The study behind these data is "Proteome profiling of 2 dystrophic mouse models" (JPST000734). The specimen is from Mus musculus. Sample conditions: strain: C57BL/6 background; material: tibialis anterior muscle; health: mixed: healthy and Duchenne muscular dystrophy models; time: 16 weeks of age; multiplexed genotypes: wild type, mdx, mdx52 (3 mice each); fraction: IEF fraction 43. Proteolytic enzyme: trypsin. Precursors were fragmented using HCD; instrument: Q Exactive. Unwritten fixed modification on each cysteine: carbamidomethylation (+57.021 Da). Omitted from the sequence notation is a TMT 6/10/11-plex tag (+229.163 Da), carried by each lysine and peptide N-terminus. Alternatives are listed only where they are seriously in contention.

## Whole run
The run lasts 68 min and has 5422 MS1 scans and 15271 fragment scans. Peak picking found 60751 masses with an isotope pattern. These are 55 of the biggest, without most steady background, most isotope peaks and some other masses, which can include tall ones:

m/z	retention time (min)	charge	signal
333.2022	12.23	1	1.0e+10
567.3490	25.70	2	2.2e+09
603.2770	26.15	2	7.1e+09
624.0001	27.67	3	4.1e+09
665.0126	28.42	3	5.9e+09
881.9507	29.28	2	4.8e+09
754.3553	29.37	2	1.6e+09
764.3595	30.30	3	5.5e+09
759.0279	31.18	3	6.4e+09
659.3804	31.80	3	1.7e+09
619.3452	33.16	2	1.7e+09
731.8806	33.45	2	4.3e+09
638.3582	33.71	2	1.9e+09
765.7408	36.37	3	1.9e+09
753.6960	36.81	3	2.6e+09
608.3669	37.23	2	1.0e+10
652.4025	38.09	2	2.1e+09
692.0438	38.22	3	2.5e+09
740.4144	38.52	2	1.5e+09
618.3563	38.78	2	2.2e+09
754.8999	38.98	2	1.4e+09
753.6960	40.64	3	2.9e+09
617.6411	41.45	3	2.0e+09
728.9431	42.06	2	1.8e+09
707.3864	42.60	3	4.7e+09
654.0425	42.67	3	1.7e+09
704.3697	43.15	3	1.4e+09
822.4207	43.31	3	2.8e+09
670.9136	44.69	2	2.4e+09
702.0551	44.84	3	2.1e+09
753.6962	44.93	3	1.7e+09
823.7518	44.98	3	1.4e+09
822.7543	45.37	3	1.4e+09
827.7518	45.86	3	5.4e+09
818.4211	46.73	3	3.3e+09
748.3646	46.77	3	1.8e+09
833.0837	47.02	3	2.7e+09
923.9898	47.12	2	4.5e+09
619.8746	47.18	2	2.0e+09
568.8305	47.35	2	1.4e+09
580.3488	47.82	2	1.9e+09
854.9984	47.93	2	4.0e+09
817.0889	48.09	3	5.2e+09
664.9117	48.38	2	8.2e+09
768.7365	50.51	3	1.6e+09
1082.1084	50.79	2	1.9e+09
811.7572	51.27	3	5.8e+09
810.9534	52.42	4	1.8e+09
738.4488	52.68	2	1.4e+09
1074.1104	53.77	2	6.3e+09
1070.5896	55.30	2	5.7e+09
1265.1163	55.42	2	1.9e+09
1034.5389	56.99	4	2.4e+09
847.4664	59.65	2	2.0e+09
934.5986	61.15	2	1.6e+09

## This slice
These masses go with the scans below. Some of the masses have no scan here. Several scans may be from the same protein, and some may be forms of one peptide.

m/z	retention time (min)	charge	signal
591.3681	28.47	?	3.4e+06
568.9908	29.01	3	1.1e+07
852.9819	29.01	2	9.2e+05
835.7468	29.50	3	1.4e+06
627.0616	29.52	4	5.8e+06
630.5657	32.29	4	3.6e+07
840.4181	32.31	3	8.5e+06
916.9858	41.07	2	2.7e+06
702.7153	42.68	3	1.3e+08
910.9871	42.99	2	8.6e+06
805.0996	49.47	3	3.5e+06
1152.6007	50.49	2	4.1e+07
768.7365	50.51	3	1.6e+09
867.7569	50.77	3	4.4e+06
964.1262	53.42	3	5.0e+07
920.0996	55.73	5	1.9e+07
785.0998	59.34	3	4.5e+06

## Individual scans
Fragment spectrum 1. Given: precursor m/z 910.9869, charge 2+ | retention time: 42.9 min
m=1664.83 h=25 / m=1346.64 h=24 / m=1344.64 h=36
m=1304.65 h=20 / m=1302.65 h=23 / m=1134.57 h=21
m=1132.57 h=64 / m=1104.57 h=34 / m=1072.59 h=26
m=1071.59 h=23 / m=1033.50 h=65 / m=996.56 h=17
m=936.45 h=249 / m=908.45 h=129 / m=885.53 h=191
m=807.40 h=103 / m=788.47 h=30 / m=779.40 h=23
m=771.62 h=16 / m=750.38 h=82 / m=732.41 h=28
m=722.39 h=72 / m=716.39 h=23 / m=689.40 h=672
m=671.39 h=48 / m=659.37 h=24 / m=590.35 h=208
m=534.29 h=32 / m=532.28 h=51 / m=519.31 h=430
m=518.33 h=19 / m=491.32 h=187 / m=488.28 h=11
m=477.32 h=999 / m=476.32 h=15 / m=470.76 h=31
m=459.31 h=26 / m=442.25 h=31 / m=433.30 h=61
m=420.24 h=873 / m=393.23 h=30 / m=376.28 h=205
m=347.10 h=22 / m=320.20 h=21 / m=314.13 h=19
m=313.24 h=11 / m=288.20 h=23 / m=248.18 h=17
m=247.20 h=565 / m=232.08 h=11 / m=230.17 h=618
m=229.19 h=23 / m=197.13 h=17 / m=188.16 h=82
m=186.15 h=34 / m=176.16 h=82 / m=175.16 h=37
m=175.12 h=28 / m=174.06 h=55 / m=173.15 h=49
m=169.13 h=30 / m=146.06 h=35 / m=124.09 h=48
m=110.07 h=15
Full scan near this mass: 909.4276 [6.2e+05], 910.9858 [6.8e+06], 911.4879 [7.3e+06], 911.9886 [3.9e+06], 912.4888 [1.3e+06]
Candidate: W[Trp->Kynurenin]VACGEPVPDTK
P(correct): 90%
Peak labels: 169.13 = int PV-28, 197.13 = int PV, 230.17 = cleaved tag, 232.08 = int AC, 314.13 = int PDT, 347.10 = int CGE, 376.28 = y1, 420.24 = b1, 459.31 = y2-18, 477.32 = y2, 491.32 = a2, 519.31 = b2, 590.35 = b3, 671.39 = y4-18, 689.40 = y4, 722.39 = a4, 750.38 = b4, 779.40 = a5, 788.47 = y5, 807.40 = b5, 885.53 = y6, 908.45 = a6, 936.45 = b6, 996.56 = y7-18, 1033.50 = b7, 1071.59 = y8, 1072.59 = y8+i, 1104.57 = a8, 1132.57 = b8, 1302.65 = y10, 1344.64 = b10

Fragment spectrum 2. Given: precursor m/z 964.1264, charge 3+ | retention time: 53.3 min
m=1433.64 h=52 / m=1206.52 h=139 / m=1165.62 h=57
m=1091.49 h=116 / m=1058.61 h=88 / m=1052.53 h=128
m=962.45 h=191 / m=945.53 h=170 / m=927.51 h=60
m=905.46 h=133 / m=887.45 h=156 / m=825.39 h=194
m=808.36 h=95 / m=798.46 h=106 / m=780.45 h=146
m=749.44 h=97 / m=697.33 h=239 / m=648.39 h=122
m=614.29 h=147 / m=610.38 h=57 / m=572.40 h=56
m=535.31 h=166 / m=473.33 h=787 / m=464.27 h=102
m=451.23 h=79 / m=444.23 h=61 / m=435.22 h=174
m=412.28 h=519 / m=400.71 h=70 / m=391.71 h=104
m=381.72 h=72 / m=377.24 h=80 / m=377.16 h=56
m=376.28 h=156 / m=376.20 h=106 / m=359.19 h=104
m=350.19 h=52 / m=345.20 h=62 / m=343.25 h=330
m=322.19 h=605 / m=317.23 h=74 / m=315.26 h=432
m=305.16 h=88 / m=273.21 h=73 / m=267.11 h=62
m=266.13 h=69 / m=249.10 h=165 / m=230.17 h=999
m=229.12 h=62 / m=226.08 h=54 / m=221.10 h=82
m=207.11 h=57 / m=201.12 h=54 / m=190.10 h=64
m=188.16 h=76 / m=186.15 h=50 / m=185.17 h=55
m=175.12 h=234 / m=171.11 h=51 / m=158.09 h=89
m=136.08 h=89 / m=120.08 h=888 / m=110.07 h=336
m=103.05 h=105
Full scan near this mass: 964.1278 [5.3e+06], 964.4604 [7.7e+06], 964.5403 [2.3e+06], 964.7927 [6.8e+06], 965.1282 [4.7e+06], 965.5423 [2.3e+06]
Candidate: LCP[Oxidation]TTSFLVENLDEHQM[Oxidation]YEFR
P(correct): 35%
Peak labels: 110.07 = immonium H, 120.08 = immonium F, 136.08 = immonium Y, 158.09 = y1-17, 175.12 = y1, 230.17 = cleaved tag, 305.16 = y2-17, 315.26 = a1, 322.19 = y2, 343.25 = b1, 451.23 = y3, 614.29 = y4, 697.33 = y5-64, 825.39 = y6-64, 887.45 = b6-18, 905.46 = b6, 962.45 = y7-64, 1052.53 = b7, 1091.49 = y8-64, 1165.62 = b8, 1206.52 = y9-64, 1433.64 = y11-64

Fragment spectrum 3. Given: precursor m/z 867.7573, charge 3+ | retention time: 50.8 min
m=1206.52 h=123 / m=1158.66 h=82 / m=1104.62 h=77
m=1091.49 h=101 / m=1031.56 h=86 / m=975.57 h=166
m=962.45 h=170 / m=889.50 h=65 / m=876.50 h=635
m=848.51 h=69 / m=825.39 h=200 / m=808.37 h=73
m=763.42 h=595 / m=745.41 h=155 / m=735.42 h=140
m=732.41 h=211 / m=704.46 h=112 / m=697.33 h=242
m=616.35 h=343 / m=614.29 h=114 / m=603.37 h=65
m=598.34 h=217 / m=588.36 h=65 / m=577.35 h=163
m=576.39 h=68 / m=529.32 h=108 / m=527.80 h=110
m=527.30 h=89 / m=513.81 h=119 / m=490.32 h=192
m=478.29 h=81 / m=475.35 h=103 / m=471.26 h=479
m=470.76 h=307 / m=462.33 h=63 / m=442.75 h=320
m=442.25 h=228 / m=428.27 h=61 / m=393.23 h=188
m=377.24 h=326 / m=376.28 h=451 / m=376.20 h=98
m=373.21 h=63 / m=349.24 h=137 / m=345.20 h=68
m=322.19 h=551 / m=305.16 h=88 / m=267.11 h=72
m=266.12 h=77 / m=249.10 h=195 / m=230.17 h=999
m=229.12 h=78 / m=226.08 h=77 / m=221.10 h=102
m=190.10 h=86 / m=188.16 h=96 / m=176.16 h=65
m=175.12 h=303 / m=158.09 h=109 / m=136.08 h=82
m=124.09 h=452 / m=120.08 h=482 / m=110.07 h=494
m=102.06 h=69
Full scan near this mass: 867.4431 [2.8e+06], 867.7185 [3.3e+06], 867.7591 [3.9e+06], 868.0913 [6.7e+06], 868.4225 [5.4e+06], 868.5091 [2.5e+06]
Candidate: PTTSFLVENLDEHQM[Oxidation]YEFR
P(correct): 95%
Peak labels: 102.06 = immonium E, 110.07 = immonium H, 120.08 = immonium F, 136.08 = immonium Y, 158.09 = y1-17, 175.12 = y1, 230.17 = cleaved tag, 305.16 = y2-17, 322.19 = y2, 428.27 = b2, 529.32 = b3, 588.36 = a4, 598.34 = b4-18, 614.29 = y4, 616.35 = b4, 697.33 = y5-64, 735.42 = a5, 745.41 = b5-18, 763.42 = b5, 825.39 = y6-64, 848.51 = a6, 876.50 = b6, 962.45 = y7-64, 975.57 = b7, 1091.49 = y8-64, 1104.62 = b8, 1206.52 = y9-64

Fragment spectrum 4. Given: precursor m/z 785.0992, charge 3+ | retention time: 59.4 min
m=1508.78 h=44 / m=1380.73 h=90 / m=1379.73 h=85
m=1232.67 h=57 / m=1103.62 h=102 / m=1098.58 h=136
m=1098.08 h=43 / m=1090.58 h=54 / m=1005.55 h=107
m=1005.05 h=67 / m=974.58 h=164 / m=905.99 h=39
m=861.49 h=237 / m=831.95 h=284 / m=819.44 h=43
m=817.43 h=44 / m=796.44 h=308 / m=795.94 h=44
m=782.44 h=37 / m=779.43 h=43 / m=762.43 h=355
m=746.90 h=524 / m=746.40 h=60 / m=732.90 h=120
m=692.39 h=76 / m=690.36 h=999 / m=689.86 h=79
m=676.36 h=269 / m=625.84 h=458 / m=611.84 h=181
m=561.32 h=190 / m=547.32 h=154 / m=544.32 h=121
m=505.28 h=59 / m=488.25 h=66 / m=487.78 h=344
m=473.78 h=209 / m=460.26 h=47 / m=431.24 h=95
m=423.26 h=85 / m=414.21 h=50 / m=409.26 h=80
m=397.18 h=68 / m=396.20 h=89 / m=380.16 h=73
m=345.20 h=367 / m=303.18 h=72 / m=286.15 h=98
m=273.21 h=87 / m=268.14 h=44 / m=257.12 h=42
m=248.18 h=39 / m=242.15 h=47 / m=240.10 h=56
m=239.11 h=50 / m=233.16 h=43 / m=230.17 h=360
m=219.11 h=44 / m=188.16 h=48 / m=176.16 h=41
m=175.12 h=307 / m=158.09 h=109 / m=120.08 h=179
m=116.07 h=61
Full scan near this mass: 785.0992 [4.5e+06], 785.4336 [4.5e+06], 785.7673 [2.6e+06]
Candidate: DE[Methyl]KEFEELVAFIQQR
P(correct): 90%
Peak labels: 120.08 = immonium F, 158.09 = y1-17, 175.12 = y1, 219.11 = int AF, 230.17 = cleaved tag, 242.15 = int IQ, 257.12 = int QQ, 286.15 = y2-17, 303.18 = y2, 345.20 = b1, 414.21 = y3-17, 423.26 = b3^2, 431.24 = y3, 460.26 = a2, 487.78 = b4^2, 488.25 = b2, 544.32 = y4, 561.32 = b5^2, 625.84 = b6^2, 690.36 = b7^2, 746.90 = b8^2, 762.43 = y6, 779.43 = parent-17^3, 796.44 = b9^2, 831.95 = b10^2, 861.49 = y7, 974.58 = y8, 1005.05 = y14^2, 1005.55 = y14^2+i, 1103.62 = y9, 1232.67 = y10, 1508.78 = y12

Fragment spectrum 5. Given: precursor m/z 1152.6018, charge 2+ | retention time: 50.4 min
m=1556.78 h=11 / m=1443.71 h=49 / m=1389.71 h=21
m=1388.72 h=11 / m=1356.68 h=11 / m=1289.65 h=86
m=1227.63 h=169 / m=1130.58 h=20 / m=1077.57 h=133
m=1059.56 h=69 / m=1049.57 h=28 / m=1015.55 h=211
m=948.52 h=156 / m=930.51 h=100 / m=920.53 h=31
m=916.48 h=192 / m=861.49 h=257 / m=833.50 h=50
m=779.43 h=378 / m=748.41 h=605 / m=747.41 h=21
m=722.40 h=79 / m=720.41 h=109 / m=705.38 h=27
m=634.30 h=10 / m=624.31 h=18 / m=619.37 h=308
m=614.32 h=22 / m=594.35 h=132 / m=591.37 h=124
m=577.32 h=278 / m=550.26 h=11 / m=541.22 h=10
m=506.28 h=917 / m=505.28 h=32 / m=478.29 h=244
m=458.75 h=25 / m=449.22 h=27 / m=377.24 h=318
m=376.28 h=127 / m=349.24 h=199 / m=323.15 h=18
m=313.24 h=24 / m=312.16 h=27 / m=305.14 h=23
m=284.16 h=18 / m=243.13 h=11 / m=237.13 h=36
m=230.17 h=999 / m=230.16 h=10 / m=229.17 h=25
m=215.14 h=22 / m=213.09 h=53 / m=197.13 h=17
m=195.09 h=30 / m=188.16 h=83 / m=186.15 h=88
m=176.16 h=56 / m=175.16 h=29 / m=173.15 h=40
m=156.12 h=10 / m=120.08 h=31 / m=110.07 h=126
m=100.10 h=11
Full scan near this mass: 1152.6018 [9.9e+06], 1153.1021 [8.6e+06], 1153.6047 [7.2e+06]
Candidate: FEIELSEPDVHGQW[Dioxidation]K
P(correct): 90%
Peak labels: 110.07 = immonium H, 120.08 = immonium F, 195.09 = int HG, 213.09 = int PD, 215.14 = int EI-28, 230.17 = cleaved tag, 237.13 = int VH, 243.13 = int EI, 312.16 = int PDV, 323.15 = int HGQ, 349.24 = a1, 376.28 = y1, 377.24 = b1, 449.22 = int PDVH, 478.29 = a2, 506.28 = b2, 541.22 = int HGQW[Dioxidation], 577.32 = y2-17, 591.37 = a3, 594.35 = y2, 614.32 = y8^2, 619.37 = b3, 634.30 = int PDVHGQ, 705.38 = y3-17, 720.41 = a4, 722.40 = y3, 748.41 = b4, 779.43 = y4, 833.50 = a5, 861.49 = b5, 916.48 = y5, 920.53 = a6, 930.51 = b6-18, 948.52 = b6, 1015.55 = y6, 1049.57 = a7, 1059.56 = b7-18, 1077.57 = b7, 1130.58 = y7, 1227.63 = y8, 1289.65 = b9, 1356.68 = y9, 1388.72 = b10, 1443.71 = y10, 1556.78 = y11

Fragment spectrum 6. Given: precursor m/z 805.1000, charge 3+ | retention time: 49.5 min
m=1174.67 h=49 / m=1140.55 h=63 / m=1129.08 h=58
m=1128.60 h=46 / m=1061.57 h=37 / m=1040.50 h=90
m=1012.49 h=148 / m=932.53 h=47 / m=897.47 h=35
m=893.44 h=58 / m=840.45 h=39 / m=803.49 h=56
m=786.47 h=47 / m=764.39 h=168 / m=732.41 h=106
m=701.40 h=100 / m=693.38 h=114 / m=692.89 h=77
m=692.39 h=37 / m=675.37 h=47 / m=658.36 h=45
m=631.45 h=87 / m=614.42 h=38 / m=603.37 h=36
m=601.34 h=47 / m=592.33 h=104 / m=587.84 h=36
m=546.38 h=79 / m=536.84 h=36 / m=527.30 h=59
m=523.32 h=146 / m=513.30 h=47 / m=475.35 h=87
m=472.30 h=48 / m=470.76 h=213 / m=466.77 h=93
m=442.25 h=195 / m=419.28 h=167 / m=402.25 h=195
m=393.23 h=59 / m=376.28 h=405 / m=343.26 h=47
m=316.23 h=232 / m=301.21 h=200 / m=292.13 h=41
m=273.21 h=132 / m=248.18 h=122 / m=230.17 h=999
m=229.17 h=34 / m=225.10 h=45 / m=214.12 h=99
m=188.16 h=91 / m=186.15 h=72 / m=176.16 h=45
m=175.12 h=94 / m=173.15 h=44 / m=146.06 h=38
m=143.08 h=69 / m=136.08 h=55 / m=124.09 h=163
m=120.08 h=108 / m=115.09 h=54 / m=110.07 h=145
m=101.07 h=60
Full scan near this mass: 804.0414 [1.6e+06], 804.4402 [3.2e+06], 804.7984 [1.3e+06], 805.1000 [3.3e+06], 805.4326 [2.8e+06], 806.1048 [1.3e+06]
Candidate: ATW[Trp->Kynurenin]TFGDQVLEEGDRVK
P(correct): 90%
Peak labels: 101.07 = immonium Q, 120.08 = immonium F, 230.17 = cleaved tag, 273.21 = a1, 301.21 = b1, 316.23 = y3^2, 376.28 = y1, 402.25 = b2, 466.77 = y6^2, 475.35 = y2, 587.84 = y8^2, 592.33 = b3, 614.42 = y3-17, 631.45 = y3, 675.37 = b4-18, 692.39 = y10-18^2, 692.89 = y10-17^2, 693.38 = b4, 701.40 = y10^2, 786.47 = y5-17, 803.49 = y5, 840.45 = b5, 897.47 = b6, 932.53 = y6, 1012.49 = b7, 1140.55 = b8, 1174.67 = y8

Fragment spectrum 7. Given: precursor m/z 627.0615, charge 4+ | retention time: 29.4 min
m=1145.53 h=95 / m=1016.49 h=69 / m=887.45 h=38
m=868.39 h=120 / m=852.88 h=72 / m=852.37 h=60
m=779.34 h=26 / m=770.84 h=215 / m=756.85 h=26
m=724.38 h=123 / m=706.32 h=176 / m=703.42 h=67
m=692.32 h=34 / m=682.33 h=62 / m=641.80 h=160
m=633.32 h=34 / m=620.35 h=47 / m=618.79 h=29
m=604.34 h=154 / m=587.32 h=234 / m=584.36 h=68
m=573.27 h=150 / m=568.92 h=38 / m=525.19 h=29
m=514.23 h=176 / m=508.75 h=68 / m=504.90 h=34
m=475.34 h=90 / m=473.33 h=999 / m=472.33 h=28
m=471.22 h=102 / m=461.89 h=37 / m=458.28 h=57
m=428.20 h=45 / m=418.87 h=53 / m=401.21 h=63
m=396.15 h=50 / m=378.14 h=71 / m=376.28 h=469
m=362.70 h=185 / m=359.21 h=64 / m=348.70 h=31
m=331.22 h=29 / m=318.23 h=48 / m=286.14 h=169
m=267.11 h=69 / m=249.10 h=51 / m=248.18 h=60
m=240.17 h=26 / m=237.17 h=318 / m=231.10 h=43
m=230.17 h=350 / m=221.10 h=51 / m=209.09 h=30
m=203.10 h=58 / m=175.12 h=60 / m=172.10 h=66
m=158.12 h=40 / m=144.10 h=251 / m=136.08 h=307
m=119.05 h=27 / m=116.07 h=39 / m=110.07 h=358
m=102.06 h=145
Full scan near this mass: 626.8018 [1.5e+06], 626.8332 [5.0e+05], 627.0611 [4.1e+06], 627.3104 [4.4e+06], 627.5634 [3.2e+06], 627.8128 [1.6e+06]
Candidate: EVEHYEEHEEYVTEPK
P(correct): 99%
Peak labels: 102.06 = immonium E, 110.07 = immonium H, 136.08 = immonium Y, 203.10 = int TE-28, 230.17 = cleaved tag, 231.10 = int TE, 237.17 = y2^2, 249.10 = int EH-18, 267.11 = int EH, 331.22 = a1, 359.21 = b1, 362.70 = b4^2, 376.28 = y1, 378.14 = int EEH-18, 396.15 = int EEH, 428.20 = b8^3, 458.28 = b2, 471.22 = b9^3, 473.33 = y2, 508.75 = b6^2, 514.23 = b10^3, 525.19 = int EEHE, 573.27 = b7^2, 584.36 = y3-18, 587.32 = b3, 641.80 = b8^2, 703.42 = y4, 706.32 = b9^2, 724.38 = b4, 770.84 = b10^2, 852.37 = b11^2, 852.88 = b11^2+i, 887.45 = b5, 1016.49 = b6, 1145.53 = b7

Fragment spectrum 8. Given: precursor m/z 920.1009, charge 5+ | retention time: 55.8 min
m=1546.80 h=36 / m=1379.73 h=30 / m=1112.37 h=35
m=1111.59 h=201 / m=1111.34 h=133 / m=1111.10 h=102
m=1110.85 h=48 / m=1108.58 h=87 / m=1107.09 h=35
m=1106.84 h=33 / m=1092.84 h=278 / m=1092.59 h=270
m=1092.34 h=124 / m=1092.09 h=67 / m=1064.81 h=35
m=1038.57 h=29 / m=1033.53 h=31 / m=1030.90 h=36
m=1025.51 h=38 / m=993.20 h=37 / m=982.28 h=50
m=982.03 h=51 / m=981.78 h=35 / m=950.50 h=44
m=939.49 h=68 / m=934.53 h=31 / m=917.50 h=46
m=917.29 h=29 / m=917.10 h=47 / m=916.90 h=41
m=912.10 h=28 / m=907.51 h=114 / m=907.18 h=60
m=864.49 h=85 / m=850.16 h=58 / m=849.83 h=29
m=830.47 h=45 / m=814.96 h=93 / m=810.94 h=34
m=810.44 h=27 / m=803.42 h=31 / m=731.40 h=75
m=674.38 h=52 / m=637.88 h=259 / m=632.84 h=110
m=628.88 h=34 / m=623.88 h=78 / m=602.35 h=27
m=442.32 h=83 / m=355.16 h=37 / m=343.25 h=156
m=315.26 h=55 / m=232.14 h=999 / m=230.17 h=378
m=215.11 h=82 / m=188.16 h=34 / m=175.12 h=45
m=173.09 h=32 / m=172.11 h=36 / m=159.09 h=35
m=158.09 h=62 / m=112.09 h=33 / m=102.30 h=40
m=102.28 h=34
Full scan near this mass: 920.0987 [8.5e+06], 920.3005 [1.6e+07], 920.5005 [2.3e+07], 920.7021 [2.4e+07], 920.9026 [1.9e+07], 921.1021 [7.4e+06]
Candidate: LVCEVSKPGAEVIWYKGDEEIIETGRFEILTDGR
P(correct): 99%
Peak labels: 112.09 = immonium R-17, 158.09 = y1-17, 159.09 = immonium W, 175.12 = y1, 215.11 = y2-17, 230.17 = cleaved tag, 232.14 = y2, 315.26 = a1, 343.25 = b1, 355.16 = int PGAE, 442.32 = b2, 602.35 = b3, 628.88 = b7-18^2, 632.84 = y11^2, 637.88 = b7^2, 674.38 = y6, 731.40 = b4, 803.42 = y7, 810.44 = y14^2, 810.94 = y14^2+i, 814.96 = b11^2, 830.47 = b5, 849.83 = b16^3, 850.16 = b16^3+i, 864.49 = b12^2, 907.18 = b18^3, 907.51 = b18^3+i, 917.50 = b6, 939.49 = y16^2, 950.50 = y8, 993.20 = b20^3, 1025.51 = y18^2, 1030.90 = b21^3

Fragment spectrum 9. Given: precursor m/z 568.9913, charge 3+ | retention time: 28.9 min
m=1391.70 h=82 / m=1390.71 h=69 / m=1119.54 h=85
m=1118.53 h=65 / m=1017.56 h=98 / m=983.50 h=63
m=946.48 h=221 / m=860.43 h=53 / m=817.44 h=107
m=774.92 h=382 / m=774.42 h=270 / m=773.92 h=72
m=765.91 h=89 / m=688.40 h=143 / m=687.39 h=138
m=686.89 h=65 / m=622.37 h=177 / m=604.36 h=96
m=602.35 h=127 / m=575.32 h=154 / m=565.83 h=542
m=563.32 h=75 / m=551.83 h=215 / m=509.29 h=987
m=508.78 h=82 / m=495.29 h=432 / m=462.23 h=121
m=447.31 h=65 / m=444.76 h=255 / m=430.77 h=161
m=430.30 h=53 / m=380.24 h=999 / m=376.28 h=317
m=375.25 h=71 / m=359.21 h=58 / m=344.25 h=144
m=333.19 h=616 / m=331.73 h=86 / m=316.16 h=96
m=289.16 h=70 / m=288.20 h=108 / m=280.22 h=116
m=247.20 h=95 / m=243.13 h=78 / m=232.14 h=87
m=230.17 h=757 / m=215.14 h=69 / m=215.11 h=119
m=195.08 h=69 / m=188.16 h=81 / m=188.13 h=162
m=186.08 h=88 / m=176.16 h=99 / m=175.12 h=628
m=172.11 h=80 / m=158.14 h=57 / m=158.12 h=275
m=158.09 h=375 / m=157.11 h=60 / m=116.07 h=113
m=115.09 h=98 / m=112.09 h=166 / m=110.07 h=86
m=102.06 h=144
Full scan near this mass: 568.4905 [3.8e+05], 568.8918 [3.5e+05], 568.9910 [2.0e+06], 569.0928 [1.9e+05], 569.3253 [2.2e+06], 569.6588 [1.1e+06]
Candidate: KGDEEIIETGR
P(correct): 99%
Peak labels: 102.06 = immonium E, 112.09 = immonium R-17, 157.11 = y1-18, 158.09 = y1-17, 175.12 = y1, 215.11 = y2-17, 215.14 = int EI-28, 230.17 = cleaved tag, 232.14 = y2, 243.13 = int EI, 316.16 = y3-17, 333.19 = y3, 380.24 = b3^2, 444.76 = b4^2, 462.23 = y4, 509.29 = b5^2, 563.32 = parent-17^3, 565.83 = b6^2, 575.32 = y5, 622.37 = b7^2, 686.89 = b8^2, 688.40 = y6, 817.44 = y7, 946.48 = y8, 1017.56 = b5, 1118.53 = y10, 1119.54 = y10+i

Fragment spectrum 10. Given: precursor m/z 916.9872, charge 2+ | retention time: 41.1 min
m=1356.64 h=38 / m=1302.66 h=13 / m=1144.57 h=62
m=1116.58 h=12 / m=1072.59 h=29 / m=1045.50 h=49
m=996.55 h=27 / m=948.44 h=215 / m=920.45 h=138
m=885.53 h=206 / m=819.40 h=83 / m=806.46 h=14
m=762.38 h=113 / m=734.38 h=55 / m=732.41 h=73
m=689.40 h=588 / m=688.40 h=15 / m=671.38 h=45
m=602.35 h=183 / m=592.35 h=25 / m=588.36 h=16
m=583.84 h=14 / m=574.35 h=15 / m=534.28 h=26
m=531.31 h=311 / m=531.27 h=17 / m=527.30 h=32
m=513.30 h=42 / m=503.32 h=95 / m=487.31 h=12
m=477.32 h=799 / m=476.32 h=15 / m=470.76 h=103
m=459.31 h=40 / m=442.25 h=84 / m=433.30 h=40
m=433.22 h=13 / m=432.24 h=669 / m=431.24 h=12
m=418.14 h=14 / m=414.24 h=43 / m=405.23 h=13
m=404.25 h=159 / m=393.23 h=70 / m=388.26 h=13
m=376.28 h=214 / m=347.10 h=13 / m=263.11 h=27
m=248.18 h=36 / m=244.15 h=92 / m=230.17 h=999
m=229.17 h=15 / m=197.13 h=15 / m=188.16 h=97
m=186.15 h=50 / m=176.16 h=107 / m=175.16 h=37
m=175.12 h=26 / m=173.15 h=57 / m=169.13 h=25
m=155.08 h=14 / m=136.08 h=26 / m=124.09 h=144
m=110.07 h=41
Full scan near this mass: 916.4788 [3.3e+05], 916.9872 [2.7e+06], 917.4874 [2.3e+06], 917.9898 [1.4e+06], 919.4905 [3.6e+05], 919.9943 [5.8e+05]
Compared with scan 1, this peptide measures about 12.00 Da heavier. Recurring here: that scan's y1, y2, y4, y6 and y10. Moved by the same mass: that scan's b1 to 432.24, b2 to 531.31, b3 to 602.35, b4 to 762.38, b5 to 819.40.
Candidate: W[Oxidation]VACGEPVPDTK
P(correct): 90%
Peak labels: 169.13 = int PV-28, 197.13 = int PV, 230.17 = cleaved tag, 347.10 = int CGE, 376.28 = y1, 404.25 = a1, 418.14 = int ACGE, 432.24 = b1, 459.31 = y2-18, 477.32 = y2, 503.32 = a2, 513.30 = b2-18, 531.31 = b2, 574.35 = a3, 592.35 = y3, 602.35 = b3, 689.40 = y4, 734.38 = a4, 762.38 = b4, 819.40 = b5, 885.53 = y6, 920.45 = a6, 948.44 = b6, 996.55 = y7-18, 1045.50 = b7, 1116.58 = a8, 1144.57 = b8, 1302.66 = y10, 1356.64 = b10

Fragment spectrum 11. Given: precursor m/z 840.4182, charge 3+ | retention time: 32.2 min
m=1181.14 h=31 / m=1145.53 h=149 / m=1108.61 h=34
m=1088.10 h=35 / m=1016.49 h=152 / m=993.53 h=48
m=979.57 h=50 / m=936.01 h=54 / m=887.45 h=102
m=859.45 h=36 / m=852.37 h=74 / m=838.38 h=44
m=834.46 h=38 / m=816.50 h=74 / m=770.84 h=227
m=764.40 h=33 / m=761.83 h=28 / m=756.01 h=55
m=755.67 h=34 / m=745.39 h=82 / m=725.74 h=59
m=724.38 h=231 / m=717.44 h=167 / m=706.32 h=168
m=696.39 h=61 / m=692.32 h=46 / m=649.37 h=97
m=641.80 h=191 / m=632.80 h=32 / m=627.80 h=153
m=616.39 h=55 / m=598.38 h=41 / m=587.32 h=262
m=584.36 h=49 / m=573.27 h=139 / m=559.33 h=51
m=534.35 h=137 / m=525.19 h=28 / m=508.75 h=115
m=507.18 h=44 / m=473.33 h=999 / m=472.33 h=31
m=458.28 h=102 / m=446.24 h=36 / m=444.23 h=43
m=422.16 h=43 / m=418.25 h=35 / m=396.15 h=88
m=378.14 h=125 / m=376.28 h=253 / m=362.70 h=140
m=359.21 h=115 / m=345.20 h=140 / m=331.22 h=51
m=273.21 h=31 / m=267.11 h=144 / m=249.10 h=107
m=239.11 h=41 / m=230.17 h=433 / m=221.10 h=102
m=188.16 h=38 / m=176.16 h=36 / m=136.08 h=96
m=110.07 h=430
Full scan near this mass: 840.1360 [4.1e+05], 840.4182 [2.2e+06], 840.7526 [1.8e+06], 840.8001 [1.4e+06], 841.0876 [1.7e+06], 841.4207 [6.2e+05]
Compared with scan 7, the neutral mass is about 14.02 Da heavier. The peaks in common include that scan's b7, b7^2, b8^2, b9^2, b10^2, b11^2, y1 and y2. Moved by the same mass: that scan's y4 to 717.44.
Candidate: EVEHYEEHEEYVTE[Methyl]PK
P(correct): 90%
Peak labels: 110.07 = immonium H, 136.08 = immonium Y, 230.17 = cleaved tag, 239.11 = int EH-28, 249.10 = int EH-18, 267.11 = int EH, 331.22 = a1, 359.21 = b1, 362.70 = b4^2, 376.28 = y1, 378.14 = int EEH-18, 396.15 = int EEH, 422.16 = int YEE, 444.23 = b5^2, 458.28 = b2, 473.33 = y2, 508.75 = b6^2, 525.19 = int EEHE, 559.33 = a3, 573.27 = b7^2, 587.32 = b3, 598.38 = y3-18, 616.39 = y3, 632.80 = b8-18^2, 641.80 = b8^2, 696.39 = a4, 706.32 = b9^2, 717.44 = y4, 724.38 = b4, 761.83 = b10-18^2, 770.84 = b10^2, 816.50 = y5, 852.37 = b11^2, 859.45 = a5, 887.45 = b5, 979.57 = y6, 1016.49 = b6, 1108.61 = y7, 1145.53 = b7

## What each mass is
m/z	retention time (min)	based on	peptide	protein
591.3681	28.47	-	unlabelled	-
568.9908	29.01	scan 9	KGDEEIIETGR	Ttn
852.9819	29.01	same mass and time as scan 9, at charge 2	KGDEEIIETGR	Ttn
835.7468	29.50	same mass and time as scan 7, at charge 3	EVEHYEEHEEYVTEPK	Ttn
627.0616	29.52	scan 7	EVEHYEEHEEYVTEPK	Ttn
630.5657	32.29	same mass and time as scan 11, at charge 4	EVEHYEEHEEYVTE[Methyl]PK	Ttn
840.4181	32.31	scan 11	EVEHYEEHEEYVTE[Methyl]PK	Ttn
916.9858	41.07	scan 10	W[Oxidation]VACGEPVPDTK	Ttn
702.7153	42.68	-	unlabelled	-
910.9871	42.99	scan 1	W[Trp->Kynurenin]VACGEPVPDTK	Ttn
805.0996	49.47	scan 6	ATW[Trp->Kynurenin]TFGDQVLEEGDRVK	Ttn
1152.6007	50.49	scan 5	FEIELSEPDVHGQW[Dioxidation]K	Ttn
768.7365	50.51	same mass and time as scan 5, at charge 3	FEIELSEPDVHGQW[Dioxidation]K	Ttn
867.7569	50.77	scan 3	PTTSFLVENLDEHQM[Oxidation]YEFR	Ttn
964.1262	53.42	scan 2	LCP[Oxidation]TTSFLVENLDEHQM[Oxidation]YEFR (only a guess)	Ttn, if the peptide is right
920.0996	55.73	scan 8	LVCEVSKPGAEVIWYKGDEEIIETGRFEILTDGR	Ttn
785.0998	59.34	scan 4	DE[Methyl]KEFEELVAFIQQR	Ttn

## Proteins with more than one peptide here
- Scans 1, 3, 4, 5, 6, 7, 8, 9, 10 and 11: 8 peptides of Titin (Ttn, A2ASS6). These scans cover residues 9523-9537, 10649-10664, 13559-13573, 14271-14304, 15215-15231, 15423-15434 and 17139-17157 of its 35213 residues. Scan 2 may belong here too.